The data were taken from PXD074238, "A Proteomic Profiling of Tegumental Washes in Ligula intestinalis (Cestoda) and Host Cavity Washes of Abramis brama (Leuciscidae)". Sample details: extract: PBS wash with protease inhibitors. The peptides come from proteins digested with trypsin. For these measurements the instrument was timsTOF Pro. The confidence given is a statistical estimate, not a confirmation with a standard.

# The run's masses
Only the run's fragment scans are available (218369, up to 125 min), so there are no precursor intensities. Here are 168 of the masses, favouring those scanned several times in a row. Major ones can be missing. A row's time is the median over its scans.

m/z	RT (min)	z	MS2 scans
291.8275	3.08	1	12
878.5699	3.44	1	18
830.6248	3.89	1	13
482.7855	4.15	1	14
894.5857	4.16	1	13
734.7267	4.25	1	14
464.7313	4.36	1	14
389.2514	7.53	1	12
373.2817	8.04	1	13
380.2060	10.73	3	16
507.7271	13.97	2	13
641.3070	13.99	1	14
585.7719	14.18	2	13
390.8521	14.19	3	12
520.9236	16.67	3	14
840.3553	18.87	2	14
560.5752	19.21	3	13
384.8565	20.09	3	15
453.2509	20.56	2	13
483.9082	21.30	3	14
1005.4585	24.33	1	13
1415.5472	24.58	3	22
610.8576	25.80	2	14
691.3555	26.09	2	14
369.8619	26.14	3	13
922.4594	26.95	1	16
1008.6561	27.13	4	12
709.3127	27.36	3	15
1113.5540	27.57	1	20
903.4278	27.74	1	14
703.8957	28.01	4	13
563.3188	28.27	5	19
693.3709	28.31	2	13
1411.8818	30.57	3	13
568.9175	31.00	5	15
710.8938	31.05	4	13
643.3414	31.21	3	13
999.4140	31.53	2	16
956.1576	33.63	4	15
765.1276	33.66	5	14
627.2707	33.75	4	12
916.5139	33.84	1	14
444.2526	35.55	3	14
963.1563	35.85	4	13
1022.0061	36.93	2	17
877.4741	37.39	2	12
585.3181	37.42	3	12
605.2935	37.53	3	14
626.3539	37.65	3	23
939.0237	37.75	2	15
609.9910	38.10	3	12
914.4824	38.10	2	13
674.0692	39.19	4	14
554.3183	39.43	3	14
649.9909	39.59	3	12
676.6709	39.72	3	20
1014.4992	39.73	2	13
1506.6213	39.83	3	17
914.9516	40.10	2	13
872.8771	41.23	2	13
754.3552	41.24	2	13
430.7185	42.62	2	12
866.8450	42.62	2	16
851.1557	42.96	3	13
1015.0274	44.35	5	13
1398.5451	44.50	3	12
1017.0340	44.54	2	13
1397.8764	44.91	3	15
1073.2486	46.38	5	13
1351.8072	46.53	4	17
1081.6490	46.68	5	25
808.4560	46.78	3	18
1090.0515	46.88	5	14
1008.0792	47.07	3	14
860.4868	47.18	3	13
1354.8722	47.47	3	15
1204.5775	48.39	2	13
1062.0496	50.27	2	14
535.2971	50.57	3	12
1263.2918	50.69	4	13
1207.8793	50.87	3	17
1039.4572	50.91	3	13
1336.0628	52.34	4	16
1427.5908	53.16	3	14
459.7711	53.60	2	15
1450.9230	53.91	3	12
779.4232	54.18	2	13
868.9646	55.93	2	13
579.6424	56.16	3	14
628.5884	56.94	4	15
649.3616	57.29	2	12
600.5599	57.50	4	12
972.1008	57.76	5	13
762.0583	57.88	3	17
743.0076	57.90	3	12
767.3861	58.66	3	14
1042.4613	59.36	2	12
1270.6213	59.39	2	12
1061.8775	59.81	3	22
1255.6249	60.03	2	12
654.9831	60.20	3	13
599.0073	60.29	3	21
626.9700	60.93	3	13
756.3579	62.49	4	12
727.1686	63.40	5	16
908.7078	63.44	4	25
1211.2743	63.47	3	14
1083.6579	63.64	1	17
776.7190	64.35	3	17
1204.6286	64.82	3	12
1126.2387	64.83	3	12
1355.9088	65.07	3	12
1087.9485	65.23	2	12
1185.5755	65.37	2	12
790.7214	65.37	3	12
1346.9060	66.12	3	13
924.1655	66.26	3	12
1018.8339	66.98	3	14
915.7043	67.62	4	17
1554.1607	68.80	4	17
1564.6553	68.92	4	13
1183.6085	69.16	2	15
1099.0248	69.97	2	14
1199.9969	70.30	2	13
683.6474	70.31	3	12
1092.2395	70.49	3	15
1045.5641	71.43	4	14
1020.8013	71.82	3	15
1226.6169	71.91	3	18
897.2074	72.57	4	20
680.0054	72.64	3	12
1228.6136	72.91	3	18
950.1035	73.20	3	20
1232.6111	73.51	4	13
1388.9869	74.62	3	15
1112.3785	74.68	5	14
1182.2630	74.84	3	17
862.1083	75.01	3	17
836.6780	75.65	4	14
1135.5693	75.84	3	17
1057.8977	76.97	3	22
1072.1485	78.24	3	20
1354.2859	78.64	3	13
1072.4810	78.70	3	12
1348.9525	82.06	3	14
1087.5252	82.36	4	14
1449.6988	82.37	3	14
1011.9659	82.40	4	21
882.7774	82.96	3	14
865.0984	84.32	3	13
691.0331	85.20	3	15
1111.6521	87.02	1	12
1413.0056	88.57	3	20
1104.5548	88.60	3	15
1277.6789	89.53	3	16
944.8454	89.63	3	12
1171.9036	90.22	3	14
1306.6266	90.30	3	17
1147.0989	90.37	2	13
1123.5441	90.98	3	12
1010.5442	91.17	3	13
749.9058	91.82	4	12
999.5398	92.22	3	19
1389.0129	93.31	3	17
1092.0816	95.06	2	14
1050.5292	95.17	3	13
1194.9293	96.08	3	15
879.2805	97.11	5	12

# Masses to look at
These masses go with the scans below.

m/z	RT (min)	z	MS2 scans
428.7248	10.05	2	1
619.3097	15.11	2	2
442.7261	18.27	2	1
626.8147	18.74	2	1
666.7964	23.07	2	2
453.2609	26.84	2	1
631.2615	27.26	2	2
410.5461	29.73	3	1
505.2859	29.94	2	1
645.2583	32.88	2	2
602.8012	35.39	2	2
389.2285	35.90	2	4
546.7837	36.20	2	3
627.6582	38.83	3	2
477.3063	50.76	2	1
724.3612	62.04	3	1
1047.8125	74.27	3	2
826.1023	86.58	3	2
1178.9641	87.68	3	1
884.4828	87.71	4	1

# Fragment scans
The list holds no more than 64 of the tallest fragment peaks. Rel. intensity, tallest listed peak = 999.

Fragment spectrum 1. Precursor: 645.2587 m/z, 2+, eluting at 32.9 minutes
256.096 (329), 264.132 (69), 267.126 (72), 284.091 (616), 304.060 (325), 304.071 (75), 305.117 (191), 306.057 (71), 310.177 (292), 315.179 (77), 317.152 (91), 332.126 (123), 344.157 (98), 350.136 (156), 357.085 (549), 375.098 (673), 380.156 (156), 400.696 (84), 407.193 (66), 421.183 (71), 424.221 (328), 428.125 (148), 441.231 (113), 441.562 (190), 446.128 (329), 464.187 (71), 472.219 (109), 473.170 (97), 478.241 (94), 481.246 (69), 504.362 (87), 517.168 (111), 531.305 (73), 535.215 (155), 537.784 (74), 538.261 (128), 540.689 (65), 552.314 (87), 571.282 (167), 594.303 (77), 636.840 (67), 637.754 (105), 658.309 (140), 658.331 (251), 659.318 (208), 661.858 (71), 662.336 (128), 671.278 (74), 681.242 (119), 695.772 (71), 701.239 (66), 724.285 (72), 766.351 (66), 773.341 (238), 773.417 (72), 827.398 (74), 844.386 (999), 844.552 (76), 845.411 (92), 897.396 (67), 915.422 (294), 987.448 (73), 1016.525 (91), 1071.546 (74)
Rank 1: (+27.99)-DC(+57.02)AAADSFNYK
Reliability: very likely
Ions assigned: y(2)+ = 310.177, y(3)+ = 424.221, y(4)+ = 571.282, y(5)+ = 658.309, y(6)+ = 773.341, y(7)+ = 844.386, y(8)+ = 915.422, b(2)+ = 304.060, b(3)+ = 375.098, b(4)+ = 446.128, b(5)+ = 517.168, y(3)-NH3+ = 407.193, y(8)-H2O+ = 897.396, b(3)-H2O+ = 357.085, b(4)-H2O+ = 428.125, int(DSF-H2O) = 332.126, int(DSF) = 350.136

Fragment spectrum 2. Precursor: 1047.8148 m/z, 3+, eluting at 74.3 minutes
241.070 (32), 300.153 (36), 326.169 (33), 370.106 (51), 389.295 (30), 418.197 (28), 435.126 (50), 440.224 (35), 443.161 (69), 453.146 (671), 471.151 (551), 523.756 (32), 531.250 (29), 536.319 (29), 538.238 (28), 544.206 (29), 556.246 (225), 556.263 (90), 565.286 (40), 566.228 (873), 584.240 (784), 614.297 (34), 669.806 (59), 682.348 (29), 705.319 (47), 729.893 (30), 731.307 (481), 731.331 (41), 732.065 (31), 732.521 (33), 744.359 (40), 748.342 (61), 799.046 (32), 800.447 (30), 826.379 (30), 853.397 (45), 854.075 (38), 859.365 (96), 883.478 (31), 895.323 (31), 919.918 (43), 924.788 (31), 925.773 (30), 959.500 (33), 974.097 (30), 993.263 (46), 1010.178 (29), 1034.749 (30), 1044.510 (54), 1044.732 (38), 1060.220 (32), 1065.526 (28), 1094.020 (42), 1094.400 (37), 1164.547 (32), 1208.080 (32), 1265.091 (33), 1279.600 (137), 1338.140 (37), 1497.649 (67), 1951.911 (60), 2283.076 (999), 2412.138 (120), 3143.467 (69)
Rank 1: C(+39.99)PETLFQPSFIGMESAGIHETTYNGIMK
Reliability: toss-up
Ions assigned: y(12)++ = 682.348, y(17)++ = 919.918, y(18)+ = 1951.911, y(21)+ = 2283.076, y(23)++ = 1279.600, y(25)+++ = 924.788, b(3)+ = 370.106, b(4)+ = 471.151, b(5)+ = 584.240, b(6)+ = 731.307, b(7)+ = 859.365, b(4)-H2O+ = 453.146, b(5)-H2O+ = 566.228, a(4)+ = 443.161, a(5)+ = 556.246

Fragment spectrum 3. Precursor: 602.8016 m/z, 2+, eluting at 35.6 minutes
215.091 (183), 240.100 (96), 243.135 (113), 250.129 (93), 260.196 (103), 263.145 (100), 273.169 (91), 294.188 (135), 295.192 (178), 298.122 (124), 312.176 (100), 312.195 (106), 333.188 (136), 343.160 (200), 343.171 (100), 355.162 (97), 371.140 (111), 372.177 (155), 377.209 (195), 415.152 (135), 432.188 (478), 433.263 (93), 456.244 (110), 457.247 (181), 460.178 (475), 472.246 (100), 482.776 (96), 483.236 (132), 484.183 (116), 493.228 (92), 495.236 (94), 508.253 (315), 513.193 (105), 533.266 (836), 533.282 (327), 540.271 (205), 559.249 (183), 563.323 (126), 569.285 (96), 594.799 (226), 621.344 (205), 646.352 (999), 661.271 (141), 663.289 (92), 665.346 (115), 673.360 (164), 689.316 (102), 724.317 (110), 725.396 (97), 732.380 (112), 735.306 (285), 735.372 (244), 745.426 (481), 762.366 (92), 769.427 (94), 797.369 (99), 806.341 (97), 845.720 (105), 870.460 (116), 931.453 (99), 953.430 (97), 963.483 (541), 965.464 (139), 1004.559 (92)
Rank 1: (-17.03)-QAGGYVIAEGTR
Reliability: very likely
Ions assigned: y(3)+ = 333.188, y(5)+ = 533.266, y(6)+ = 646.352, y(7)+ = 745.426, b(3)+ = 240.100, b(5)+ = 460.178, b(6)+ = 559.249, a(5)+ = 432.188

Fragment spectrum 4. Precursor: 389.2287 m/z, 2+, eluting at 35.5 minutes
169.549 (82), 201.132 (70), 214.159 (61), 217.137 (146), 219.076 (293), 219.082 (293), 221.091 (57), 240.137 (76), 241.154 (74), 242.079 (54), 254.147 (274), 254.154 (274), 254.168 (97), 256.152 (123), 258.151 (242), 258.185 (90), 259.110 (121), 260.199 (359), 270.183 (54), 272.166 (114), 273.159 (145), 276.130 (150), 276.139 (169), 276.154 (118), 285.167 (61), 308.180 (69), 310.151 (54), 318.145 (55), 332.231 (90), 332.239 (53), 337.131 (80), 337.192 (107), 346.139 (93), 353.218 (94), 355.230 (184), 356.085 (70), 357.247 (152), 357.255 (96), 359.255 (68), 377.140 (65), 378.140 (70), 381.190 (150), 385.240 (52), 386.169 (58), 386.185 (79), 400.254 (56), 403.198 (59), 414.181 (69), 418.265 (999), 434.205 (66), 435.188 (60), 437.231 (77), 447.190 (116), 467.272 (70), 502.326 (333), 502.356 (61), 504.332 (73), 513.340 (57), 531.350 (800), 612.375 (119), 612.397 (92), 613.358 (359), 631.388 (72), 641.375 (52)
Rank 1: unknown

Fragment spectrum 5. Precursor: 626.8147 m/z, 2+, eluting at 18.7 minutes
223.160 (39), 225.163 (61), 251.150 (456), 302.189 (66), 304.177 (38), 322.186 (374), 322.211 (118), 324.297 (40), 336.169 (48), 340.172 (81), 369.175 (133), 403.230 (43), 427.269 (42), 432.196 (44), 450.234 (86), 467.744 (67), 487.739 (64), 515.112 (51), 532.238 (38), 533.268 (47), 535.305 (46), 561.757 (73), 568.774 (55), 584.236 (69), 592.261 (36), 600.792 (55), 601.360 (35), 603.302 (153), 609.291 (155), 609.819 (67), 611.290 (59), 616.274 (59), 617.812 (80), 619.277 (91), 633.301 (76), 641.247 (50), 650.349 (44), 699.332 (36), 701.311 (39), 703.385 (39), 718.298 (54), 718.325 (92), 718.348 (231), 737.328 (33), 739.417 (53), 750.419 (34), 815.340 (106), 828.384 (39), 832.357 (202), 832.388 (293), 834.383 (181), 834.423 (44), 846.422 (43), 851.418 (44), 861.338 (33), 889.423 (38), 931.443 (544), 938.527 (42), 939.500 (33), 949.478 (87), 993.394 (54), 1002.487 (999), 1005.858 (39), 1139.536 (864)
Rank 1: LHAVNDAEVER
Reliability: near certain
Ions assigned: y(3)+ = 403.230, y(5)+ = 603.302, y(6)+ = 718.348, y(7)+ = 832.388, y(8)+ = 931.443, y(9)+ = 1002.487, y(10)+ = 1139.536, b(2)+ = 251.150, b(3)+ = 322.186, b(5)+ = 535.305, b(9)+ = 949.478, y(6)-NH3+ = 701.311, y(7)-NH3+ = 815.340, y(10)-NH3++ = 561.757, b(3)-H2O+ = 304.177, b(6)-NH3+ = 633.301, a(2)+ = 223.160, precursor-H2O++ = 617.812

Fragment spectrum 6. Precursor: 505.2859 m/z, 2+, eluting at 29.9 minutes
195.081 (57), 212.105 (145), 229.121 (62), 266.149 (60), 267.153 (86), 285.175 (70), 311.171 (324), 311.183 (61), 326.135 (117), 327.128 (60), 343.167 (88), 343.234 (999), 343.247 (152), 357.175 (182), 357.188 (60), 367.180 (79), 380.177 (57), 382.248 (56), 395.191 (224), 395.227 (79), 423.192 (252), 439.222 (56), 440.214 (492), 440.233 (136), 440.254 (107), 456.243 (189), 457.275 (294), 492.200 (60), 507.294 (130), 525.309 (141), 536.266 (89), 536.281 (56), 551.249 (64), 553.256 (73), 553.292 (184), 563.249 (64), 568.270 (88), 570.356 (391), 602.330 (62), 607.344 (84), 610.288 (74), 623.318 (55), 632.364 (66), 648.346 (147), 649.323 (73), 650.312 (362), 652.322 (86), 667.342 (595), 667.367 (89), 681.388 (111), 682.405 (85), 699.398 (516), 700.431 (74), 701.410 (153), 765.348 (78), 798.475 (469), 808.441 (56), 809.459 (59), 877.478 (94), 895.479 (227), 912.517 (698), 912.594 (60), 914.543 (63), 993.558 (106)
Rank 1: PNVELNPVK
Reliability: near certain
Ions assigned: y(3)+ = 343.234, y(4)+ = 457.275, y(5)+ = 570.356, y(6)+ = 699.398, y(7)+ = 798.475, y(8)+ = 912.517, b(2)+ = 212.105, b(3)+ = 311.171, b(4)+ = 440.214, b(5)+ = 553.292, b(6)+ = 667.342, y(4)-NH3+ = 440.254, y(6)-H2O+ = 681.388, y(8)-NH3+ = 895.479, b(4)-NH3+ = 423.192, b(5)-NH3+ = 536.266, b(6)-H2O+ = 649.323, b(6)-NH3+ = 650.312, int(ELN) = 357.175, int(NVEL) = 456.243

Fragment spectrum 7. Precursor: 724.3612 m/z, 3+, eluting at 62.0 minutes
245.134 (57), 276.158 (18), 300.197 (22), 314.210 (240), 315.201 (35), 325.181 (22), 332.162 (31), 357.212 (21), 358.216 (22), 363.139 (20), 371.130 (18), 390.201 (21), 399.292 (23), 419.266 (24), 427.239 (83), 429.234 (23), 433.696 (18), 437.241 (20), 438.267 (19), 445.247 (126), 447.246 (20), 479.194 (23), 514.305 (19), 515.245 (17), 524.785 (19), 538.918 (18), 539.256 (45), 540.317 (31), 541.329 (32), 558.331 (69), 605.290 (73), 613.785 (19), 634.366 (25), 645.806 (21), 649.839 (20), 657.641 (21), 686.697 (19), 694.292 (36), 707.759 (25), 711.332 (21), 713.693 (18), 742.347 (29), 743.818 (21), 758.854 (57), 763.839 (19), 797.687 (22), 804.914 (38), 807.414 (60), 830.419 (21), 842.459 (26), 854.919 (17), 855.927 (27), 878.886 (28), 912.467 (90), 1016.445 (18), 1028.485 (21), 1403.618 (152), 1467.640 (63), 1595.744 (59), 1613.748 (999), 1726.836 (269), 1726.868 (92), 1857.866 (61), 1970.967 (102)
Rank 1: SIIMLPIGGFDDGLHSQNEK
Reliability: near certain
Ions assigned: y(2)+ = 276.158, y(3)+ = 390.201, y(5)+ = 605.290, y(6)+ = 742.347, y(8)+ = 912.467, y(13)+ = 1403.618, y(14)++ = 758.854, y(15)+ = 1613.748, y(16)+ = 1726.836, y(17)+ = 1857.866, y(18)+ = 1970.967, b(3)+ = 314.210, b(4)+ = 445.247, b(5)+ = 558.331, y(15)-H2O+ = 1595.744, y(16)-H2O++ = 854.919, b(4)-H2O+ = 427.239, b(5)-H2O+ = 540.317, int(IM) = 245.134, int(IIM) = 358.216

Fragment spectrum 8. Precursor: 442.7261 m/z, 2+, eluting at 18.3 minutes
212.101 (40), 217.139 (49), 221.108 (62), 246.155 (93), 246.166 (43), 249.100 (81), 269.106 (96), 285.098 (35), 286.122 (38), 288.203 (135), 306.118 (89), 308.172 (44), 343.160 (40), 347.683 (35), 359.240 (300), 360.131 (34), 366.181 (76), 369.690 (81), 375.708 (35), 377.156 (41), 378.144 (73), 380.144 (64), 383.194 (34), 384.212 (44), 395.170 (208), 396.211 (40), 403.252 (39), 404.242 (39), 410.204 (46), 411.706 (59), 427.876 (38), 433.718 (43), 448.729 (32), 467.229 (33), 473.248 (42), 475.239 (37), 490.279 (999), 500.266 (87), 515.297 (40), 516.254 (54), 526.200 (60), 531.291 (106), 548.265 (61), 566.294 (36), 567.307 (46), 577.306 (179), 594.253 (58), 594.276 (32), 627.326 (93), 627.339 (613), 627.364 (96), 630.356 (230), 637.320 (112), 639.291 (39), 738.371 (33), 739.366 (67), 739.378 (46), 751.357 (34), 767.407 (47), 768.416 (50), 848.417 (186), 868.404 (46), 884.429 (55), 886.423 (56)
Rank 1: (+27.99)-TQHMIAR
Reliability: likely
Other possibilities: T(+27.99)QHMIAR [long shot]
The site of the modification is ambiguous.
Ions assigned, taking the likeliest candidate: y(2)+ = 246.155, y(3)+ = 359.240, y(4)+ = 490.279, y(5)+ = 627.339, b(3)+ = 395.170, b(4)+ = 526.200, b(5)+ = 639.291, y(4)-NH3+ = 473.248, y(6)-NH3+ = 738.371, y(6)-NH3++ = 369.690, b(3)-H2O+ = 377.156, b(3)-NH3+ = 378.144, precursor-H2O++ = 433.718, int(HM) = 269.106

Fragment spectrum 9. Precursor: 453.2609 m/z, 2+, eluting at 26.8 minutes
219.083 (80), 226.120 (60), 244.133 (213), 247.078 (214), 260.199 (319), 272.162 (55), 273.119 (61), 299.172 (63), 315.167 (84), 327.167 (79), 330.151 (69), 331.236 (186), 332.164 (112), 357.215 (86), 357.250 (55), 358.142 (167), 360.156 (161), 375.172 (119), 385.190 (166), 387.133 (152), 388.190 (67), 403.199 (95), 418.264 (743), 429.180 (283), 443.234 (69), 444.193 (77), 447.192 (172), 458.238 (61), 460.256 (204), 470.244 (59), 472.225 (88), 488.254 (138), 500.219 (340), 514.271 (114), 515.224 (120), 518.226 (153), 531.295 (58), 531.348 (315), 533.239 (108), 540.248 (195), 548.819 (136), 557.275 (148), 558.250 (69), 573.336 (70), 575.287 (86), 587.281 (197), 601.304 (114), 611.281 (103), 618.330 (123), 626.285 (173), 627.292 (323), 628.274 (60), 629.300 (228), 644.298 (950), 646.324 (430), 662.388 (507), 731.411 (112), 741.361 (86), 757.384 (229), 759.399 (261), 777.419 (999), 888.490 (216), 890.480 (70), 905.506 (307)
Rank 1: KDMISALK
Reliability: near certain
Ions assigned: y(2)+ = 260.199, y(3)+ = 331.236, y(4)+ = 418.264, y(5)+ = 531.348, y(6)+ = 662.388, y(7)+ = 777.419, b(2)+ = 244.133, b(3)+ = 375.172, b(4)+ = 488.254, b(5)+ = 575.287, b(6)+ = 646.324, b(7)+ = 759.399, b(2)-H2O+ = 226.120, b(3)-NH3+ = 358.142, b(4)-H2O+ = 470.244, b(5)-H2O+ = 557.275, b(5)-NH3+ = 558.250, b(6)-NH3+ = 629.300, a(4)+ = 460.256, a(6)+ = 618.330, a(7)+ = 731.411, int(ISA) = 272.162, int(MIS) = 332.164, int(DMI) = 360.156, int(MISA) = 403.199, int(DMIS) = 447.192

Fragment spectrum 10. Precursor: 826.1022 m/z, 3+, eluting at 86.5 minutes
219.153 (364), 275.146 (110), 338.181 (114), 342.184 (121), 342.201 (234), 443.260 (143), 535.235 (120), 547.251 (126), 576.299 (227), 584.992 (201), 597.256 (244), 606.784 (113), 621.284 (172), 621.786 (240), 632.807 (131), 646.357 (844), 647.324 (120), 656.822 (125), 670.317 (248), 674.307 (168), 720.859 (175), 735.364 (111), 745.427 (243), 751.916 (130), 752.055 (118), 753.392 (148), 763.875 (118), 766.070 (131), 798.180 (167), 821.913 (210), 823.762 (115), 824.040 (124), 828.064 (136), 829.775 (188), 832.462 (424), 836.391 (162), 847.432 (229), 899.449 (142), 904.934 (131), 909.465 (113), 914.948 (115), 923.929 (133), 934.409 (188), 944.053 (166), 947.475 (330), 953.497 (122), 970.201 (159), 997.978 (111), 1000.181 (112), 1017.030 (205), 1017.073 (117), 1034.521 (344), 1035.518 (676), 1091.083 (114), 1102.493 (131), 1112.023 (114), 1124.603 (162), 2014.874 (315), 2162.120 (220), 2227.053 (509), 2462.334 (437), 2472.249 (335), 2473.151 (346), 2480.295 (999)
Rank 1: unknown

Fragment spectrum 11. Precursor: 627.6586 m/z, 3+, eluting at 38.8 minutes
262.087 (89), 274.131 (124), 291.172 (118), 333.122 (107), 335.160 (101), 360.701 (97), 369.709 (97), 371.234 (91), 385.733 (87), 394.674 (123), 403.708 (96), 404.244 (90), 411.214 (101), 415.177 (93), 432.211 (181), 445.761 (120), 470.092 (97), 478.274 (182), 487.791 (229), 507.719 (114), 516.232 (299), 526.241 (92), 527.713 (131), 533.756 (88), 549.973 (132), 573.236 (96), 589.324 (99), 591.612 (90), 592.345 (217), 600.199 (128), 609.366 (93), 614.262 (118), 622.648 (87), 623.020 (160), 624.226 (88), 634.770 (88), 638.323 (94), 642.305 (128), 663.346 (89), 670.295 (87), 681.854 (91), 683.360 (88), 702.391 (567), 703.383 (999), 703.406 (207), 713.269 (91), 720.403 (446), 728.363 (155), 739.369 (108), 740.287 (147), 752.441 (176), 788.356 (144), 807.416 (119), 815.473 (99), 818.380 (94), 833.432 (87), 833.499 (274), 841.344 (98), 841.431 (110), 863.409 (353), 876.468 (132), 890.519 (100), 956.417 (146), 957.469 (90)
Rank 1: EIVHLQIGQC(+57.02)GNQIGSK
Reliability: near certain
Ions assigned: y(3)+ = 291.172, y(4)+ = 404.244, y(7)+ = 703.383, y(8)+ = 863.409, y(8)++ = 432.211, y(16)++ = 876.468, b(5)+ = 592.345, b(6)+ = 720.403, b(6)++ = 360.701, b(7)+ = 833.499, b(8)+ = 890.519, b(8)++ = 445.761, b(13)++ = 739.369, y(10)-NH3++ = 516.232, b(6)-H2O+ = 702.391, b(7)-H2O+ = 815.473

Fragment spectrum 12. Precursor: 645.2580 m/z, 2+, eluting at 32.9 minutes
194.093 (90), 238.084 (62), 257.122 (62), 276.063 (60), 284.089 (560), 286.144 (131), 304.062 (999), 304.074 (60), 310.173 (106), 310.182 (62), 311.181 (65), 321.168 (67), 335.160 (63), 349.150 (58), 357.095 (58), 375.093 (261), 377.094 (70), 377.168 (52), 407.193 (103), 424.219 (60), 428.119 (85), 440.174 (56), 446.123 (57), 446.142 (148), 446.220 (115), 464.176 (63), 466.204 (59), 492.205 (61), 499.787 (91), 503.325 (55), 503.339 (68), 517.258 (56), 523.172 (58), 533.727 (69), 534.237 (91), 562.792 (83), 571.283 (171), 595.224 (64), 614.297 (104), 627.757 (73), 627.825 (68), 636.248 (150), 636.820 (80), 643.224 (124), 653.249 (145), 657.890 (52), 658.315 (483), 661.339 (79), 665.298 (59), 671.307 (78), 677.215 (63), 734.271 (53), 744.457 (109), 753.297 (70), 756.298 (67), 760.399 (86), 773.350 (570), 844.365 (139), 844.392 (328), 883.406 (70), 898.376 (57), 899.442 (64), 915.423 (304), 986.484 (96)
Same precursor as scan 1 and at about the same time. The peaks in common include that scan's b(3)+, y(2)+, y(3)+, y(4)+, y(5)+, y(6)+, y(7)+ and y(8)+.
Rank 1: (+27.99)-DC(+57.02)AAADSFNYK
Reliability: very likely
Ions assigned: y(2)+ = 310.173, y(3)+ = 424.219, y(4)+ = 571.283, y(5)+ = 658.315, y(6)+ = 773.350, y(7)+ = 844.392, y(8)+ = 915.423, b(2)+ = 304.062, b(3)+ = 375.093, b(4)+ = 446.142, y(3)-NH3+ = 407.193, b(4)-H2O+ = 428.119, a(2)+ = 276.063, precursor-H2O++ = 636.248, int(SFN) = 349.150, int(DSFN) = 464.176

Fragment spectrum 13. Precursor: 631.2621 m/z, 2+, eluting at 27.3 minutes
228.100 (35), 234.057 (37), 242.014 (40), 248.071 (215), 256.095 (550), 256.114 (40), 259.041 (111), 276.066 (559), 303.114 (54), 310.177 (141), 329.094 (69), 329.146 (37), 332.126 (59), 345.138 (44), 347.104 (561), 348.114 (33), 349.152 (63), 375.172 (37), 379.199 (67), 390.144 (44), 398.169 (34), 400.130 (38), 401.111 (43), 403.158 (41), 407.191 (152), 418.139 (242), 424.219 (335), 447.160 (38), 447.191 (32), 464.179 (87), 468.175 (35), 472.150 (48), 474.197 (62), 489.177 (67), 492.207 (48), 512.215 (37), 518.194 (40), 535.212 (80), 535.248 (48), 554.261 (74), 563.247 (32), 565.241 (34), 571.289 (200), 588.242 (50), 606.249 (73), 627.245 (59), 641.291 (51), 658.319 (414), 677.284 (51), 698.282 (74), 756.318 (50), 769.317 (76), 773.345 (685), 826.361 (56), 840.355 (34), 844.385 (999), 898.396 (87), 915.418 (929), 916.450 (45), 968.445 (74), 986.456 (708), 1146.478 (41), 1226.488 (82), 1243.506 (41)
Against scan 12, this peptide measures about 27.99 Da lighter. The peaks in common include scan 12's y(2)+, y(3)+, y(4)+, y(5)+, y(6)+, y(7)+ and y(8)+. Shifted by that mass: scan 12's b(2)+ to 276.066, b(3)+ to 347.104, b(4)+ to 418.139.
Rank 1: DC(+57.02)AAADSFNYK
Reliability: near certain
Ions assigned: y(2)+ = 310.177, y(3)+ = 424.219, y(4)+ = 571.289, y(5)+ = 658.319, y(6)+ = 773.345, y(7)+ = 844.385, y(8)+ = 915.418, y(9)+ = 986.456, y(10)+ = 1146.478, b(2)+ = 276.066, b(3)+ = 347.104, b(4)+ = 418.139, b(5)+ = 489.177, y(3)-NH3+ = 407.191, y(4)-NH3+ = 554.261, y(5)-NH3+ = 641.291, y(6)-NH3+ = 756.318, y(8)-NH3+ = 898.396, y(9)-H2O+ = 968.445, y(10)-NH3++ = 565.241, b(3)-H2O+ = 329.094, b(4)-H2O+ = 400.130, a(2)+ = 248.071, a(4)+ = 390.144, int(C(+57.02)AA) = 303.114, int(AAAD) = 329.146, int(AADS) = 345.138, int(SFN) = 349.152, int(DSFN) = 464.179, int(SFNY) = 512.215

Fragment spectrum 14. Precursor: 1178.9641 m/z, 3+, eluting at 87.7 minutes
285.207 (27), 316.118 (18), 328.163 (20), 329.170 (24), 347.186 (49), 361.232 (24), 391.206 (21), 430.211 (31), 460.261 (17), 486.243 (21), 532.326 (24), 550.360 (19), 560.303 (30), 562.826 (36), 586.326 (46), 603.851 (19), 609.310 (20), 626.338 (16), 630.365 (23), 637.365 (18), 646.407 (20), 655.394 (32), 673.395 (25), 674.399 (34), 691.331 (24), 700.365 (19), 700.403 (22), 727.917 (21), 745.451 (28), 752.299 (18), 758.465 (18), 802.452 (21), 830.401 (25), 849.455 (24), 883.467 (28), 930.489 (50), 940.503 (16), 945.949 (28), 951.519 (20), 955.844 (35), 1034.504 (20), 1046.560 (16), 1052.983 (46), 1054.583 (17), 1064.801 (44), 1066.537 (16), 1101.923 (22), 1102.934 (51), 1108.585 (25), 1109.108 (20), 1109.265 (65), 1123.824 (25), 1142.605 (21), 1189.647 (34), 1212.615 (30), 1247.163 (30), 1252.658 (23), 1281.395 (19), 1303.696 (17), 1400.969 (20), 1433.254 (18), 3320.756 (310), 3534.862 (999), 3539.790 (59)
Rank 1: LTPFTIQENLNLALNSASAIGC(+57.02)HVVNIGALDLR
Reliability: toss-up
Ions assigned: y(11)++ = 603.851, y(17)++ = 883.467, y(23)++ = 1189.647, y(31)+ = 3320.756, b(5)+ = 560.303, b(6)+ = 673.395, b(8)+ = 930.489, b(6)-H2O+ = 655.394, precursor+ = 3534.862

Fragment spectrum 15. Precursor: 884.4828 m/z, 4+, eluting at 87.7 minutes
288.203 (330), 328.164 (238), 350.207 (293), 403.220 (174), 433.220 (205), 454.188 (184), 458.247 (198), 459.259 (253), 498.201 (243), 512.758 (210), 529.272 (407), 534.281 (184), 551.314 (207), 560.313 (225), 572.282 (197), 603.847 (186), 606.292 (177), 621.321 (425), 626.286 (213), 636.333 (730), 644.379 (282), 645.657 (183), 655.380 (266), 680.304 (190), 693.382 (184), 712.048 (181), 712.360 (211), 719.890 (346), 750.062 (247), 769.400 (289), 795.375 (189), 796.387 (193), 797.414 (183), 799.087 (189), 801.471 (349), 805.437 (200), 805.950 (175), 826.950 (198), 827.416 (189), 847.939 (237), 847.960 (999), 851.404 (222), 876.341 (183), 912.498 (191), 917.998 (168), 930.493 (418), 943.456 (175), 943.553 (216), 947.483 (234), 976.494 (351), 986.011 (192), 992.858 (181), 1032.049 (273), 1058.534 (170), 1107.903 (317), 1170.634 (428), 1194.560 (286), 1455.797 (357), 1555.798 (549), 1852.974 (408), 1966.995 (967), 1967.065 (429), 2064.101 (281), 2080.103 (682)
Rank 1: LTPFTIQENLNLALNSASAIGC(+57.02)HVVNIGALDLR
Reliability: very likely
Ions assigned: y(2)+ = 288.203, y(6)+ = 644.379, y(11)++ = 603.847, y(16)++ = 847.960, y(18)+ = 1852.974, y(19)+ = 1966.995, y(20)+ = 2080.103, b(4)+ = 459.259, b(5)+ = 560.313, b(8)+ = 930.493, b(13)+ = 1455.797, y(18)-H2O++ = 917.998, y(20)-NH3++ = 1032.049, b(6)-H2O+ = 655.380, b(8)-H2O+ = 912.498, int(GC(+57.02)HV) = 454.188

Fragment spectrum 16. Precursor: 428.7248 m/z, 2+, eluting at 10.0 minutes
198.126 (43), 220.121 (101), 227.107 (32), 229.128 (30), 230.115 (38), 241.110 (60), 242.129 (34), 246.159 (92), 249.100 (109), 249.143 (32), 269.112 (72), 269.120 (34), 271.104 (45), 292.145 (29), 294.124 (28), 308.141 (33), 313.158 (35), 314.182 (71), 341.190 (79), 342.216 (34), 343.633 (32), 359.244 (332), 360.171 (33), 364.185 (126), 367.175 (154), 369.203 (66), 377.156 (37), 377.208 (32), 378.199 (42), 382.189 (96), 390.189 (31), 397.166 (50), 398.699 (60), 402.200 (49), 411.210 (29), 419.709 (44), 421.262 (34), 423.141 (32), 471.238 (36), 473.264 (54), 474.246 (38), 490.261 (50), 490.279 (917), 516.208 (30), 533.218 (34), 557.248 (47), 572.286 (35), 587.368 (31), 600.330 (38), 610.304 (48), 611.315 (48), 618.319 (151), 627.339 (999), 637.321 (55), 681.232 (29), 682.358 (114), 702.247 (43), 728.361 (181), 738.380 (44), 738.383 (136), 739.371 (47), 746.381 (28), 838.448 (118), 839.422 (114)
Rank 1: TQHMIAR
Reliability: very likely
Ions assigned: y(2)+ = 246.159, y(3)+ = 359.244, y(4)+ = 490.279, y(5)+ = 627.339, y(5)++ = 314.182, y(6)++ = 378.199, b(2)+ = 230.115, b(3)+ = 367.175, y(2)-NH3+ = 229.128, y(3)-NH3+ = 342.216, y(4)-NH3+ = 473.264, y(5)-NH3+ = 610.304, y(6)-NH3+ = 738.380, int(QHM) = 397.166

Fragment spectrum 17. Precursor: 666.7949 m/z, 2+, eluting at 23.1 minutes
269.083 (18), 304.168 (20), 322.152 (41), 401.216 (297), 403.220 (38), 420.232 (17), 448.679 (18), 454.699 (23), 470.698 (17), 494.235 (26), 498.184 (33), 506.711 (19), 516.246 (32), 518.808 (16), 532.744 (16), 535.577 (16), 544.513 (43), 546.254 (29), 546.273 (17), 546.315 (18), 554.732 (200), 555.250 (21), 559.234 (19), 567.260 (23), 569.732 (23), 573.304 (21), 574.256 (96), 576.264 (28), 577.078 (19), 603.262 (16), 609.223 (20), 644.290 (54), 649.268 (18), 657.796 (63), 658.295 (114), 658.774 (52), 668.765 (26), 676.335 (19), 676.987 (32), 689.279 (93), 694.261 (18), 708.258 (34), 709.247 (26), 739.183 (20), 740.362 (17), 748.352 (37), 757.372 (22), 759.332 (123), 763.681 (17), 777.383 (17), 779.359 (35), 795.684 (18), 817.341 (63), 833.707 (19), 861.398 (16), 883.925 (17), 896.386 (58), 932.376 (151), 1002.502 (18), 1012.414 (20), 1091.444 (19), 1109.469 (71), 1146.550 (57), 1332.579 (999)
Rank 1: (-17.03)-QLPDHDQDPER
Reliability: near certain
Ions assigned: y(3)+ = 401.216, y(4)+ = 516.246, y(5)+ = 644.290, y(6)+ = 759.332, y(7)+ = 896.386, y(9)++ = 554.732, b(5)+ = 574.256, b(6)+ = 689.279, b(7)+ = 817.341, b(8)+ = 932.376, y(9)-NH3+ = 1091.444, b(3)-H2O+ = 304.168, b(9)-NH3+ = 1012.414, b(9)-NH3++ = 506.711, precursor-H2O++ = 657.796, precursor+ = 1332.579, int(PDHDQD) = 708.258

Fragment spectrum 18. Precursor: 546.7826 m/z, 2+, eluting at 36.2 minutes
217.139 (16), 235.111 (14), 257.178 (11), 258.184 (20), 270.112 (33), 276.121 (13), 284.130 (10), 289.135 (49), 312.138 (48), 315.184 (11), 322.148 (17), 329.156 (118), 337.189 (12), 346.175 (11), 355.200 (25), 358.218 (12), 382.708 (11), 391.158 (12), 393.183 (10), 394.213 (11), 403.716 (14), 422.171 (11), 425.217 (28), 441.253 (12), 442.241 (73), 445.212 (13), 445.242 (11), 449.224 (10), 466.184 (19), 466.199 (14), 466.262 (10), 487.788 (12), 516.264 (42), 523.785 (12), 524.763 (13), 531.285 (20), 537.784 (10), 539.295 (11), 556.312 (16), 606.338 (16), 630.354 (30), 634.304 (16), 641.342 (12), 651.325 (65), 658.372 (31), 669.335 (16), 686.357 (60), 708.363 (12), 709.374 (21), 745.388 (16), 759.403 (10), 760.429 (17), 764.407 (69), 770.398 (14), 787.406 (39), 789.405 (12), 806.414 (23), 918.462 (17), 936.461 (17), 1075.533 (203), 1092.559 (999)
Rank 1: RGDLPFTMR
Reliability: near certain
Ions assigned: y(5)+ = 651.325, y(6)+ = 764.407, y(6)++ = 382.708, y(8)+ = 936.461, b(3)+ = 329.156, b(4)+ = 442.241, b(5)+ = 539.295, b(6)+ = 686.357, b(7)+ = 787.406, b(7)++ = 394.213, b(8)+ = 918.462, y(2)-NH3+ = 289.135, y(5)-NH3+ = 634.304, b(4)-NH3+ = 425.217, b(6)-NH3+ = 669.335, b(7)-NH3+ = 770.398, precursor-H2O++ = 537.784, precursor+ = 1092.559, int(PFT) = 346.175

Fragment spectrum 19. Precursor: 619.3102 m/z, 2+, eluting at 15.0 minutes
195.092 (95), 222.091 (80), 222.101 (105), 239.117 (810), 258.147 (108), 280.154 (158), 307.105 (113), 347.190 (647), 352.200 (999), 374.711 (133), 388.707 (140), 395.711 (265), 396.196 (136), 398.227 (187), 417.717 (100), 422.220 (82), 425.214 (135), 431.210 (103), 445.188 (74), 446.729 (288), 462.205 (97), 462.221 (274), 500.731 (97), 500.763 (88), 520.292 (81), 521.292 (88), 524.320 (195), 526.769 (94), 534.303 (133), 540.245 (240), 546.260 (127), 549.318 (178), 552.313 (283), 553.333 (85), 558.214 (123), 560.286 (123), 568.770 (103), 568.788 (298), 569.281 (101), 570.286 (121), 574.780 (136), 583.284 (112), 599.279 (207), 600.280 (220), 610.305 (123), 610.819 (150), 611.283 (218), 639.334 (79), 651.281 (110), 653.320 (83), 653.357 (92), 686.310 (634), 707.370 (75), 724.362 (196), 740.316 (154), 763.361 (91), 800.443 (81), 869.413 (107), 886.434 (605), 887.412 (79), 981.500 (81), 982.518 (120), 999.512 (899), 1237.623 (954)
Rank 1: THLSLSHDAEK
Reliability: very likely
Ions assigned: y(3)+ = 347.190, y(4)+ = 462.221, y(5)+ = 599.279, y(6)+ = 686.310, y(8)+ = 886.434, y(9)+ = 999.512, y(10)++ = 568.788, b(2)+ = 239.117, b(3)+ = 352.200, b(5)+ = 552.313, b(7)++ = 388.707, b(10)++ = 546.260, y(2)-H2O+ = 258.147, y(4)-NH3+ = 445.188, y(8)-NH3+ = 869.413, y(9)-H2O+ = 981.500, b(5)-H2O+ = 534.303, a(5)+ = 524.320, precursor-H2O++ = 610.305, precursor+ = 1237.623, int(SLSH) = 425.214

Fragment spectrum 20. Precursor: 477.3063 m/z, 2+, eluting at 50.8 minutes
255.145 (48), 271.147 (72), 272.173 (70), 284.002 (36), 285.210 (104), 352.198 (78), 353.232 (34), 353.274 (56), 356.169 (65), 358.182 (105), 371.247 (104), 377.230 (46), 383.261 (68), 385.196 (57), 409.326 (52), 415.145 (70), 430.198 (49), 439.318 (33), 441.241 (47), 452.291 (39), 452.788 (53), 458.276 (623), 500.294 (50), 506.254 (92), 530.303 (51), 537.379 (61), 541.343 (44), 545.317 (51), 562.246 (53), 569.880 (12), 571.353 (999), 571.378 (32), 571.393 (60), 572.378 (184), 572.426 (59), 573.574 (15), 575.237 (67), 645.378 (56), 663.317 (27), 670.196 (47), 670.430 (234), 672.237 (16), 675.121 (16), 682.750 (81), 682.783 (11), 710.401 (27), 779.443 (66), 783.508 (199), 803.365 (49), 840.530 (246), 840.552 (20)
Rank 1: LGLVLSVPR
Reliability: near certain
Ions assigned: y(2)+ = 272.173, y(3)+ = 371.247, y(4)+ = 458.276, y(5)+ = 571.353, y(6)+ = 670.430, y(7)+ = 783.508, y(8)+ = 840.530, b(4)+ = 383.261, y(2)-NH3+ = 255.145, y(3)-H2O+ = 353.232, y(4)-NH3+ = 441.241

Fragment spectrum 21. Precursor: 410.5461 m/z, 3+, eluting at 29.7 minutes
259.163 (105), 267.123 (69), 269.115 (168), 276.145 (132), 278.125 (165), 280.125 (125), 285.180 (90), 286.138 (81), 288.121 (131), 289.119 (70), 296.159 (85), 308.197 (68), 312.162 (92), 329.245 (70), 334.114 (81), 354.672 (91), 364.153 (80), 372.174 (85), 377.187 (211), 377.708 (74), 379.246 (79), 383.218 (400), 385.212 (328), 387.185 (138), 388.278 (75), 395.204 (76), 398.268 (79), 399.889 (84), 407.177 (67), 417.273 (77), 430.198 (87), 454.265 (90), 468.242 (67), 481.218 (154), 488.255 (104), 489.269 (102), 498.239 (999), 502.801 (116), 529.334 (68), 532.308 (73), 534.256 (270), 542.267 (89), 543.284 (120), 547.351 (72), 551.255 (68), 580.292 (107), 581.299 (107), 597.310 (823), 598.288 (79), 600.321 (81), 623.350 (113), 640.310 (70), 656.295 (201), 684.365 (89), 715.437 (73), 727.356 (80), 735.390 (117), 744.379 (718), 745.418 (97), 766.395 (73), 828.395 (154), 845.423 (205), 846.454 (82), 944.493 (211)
Rank 1: VGEVTFVDAHR
Reliability: near certain
Ions assigned: y(3)+ = 383.218, y(4)+ = 498.239, y(5)+ = 597.310, y(6)+ = 744.379, y(7)+ = 845.423, y(8)+ = 944.493, b(3)+ = 286.138, b(4)+ = 385.212, y(4)-NH3+ = 481.218, y(5)-NH3+ = 580.292, y(6)-NH3+ = 727.356, y(7)-NH3+ = 828.395, b(5)-H2O+ = 468.242, int(GEVT) = 387.185

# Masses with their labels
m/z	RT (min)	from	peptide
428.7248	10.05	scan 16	TQHMIAR
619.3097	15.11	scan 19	THLSLSHDAEK
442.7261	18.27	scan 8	(+27.99)-TQHMIAR (site uncertain)
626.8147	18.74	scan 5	LHAVNDAEVER
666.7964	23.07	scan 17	(-17.03)-QLPDHDQDPER
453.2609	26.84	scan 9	KDMISALK
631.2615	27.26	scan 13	DC(+57.02)AAADSFNYK
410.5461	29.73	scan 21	VGEVTFVDAHR
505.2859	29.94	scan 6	PNVELNPVK
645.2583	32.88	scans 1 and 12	(+27.99)-DC(+57.02)AAADSFNYK
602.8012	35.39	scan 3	(-17.03)-QAGGYVIAEGTR
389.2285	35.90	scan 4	unknown
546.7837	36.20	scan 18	RGDLPFTMR
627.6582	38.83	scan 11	EIVHLQIGQC(+57.02)GNQIGSK
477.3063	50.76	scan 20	LGLVLSVPR
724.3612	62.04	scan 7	SIIMLPIGGFDDGLHSQNEK
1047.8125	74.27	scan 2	C(+39.99)PETLFQPSFIGMESAGIHETTYNGIMK (only a guess)
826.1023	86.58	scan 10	unknown
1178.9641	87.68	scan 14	LTPFTIQENLNLALNSASAIGC(+57.02)HVVNIGALDLR (uncertain)
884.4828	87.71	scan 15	LTPFTIQENLNLALNSASAIGC(+57.02)HVVNIGALDLR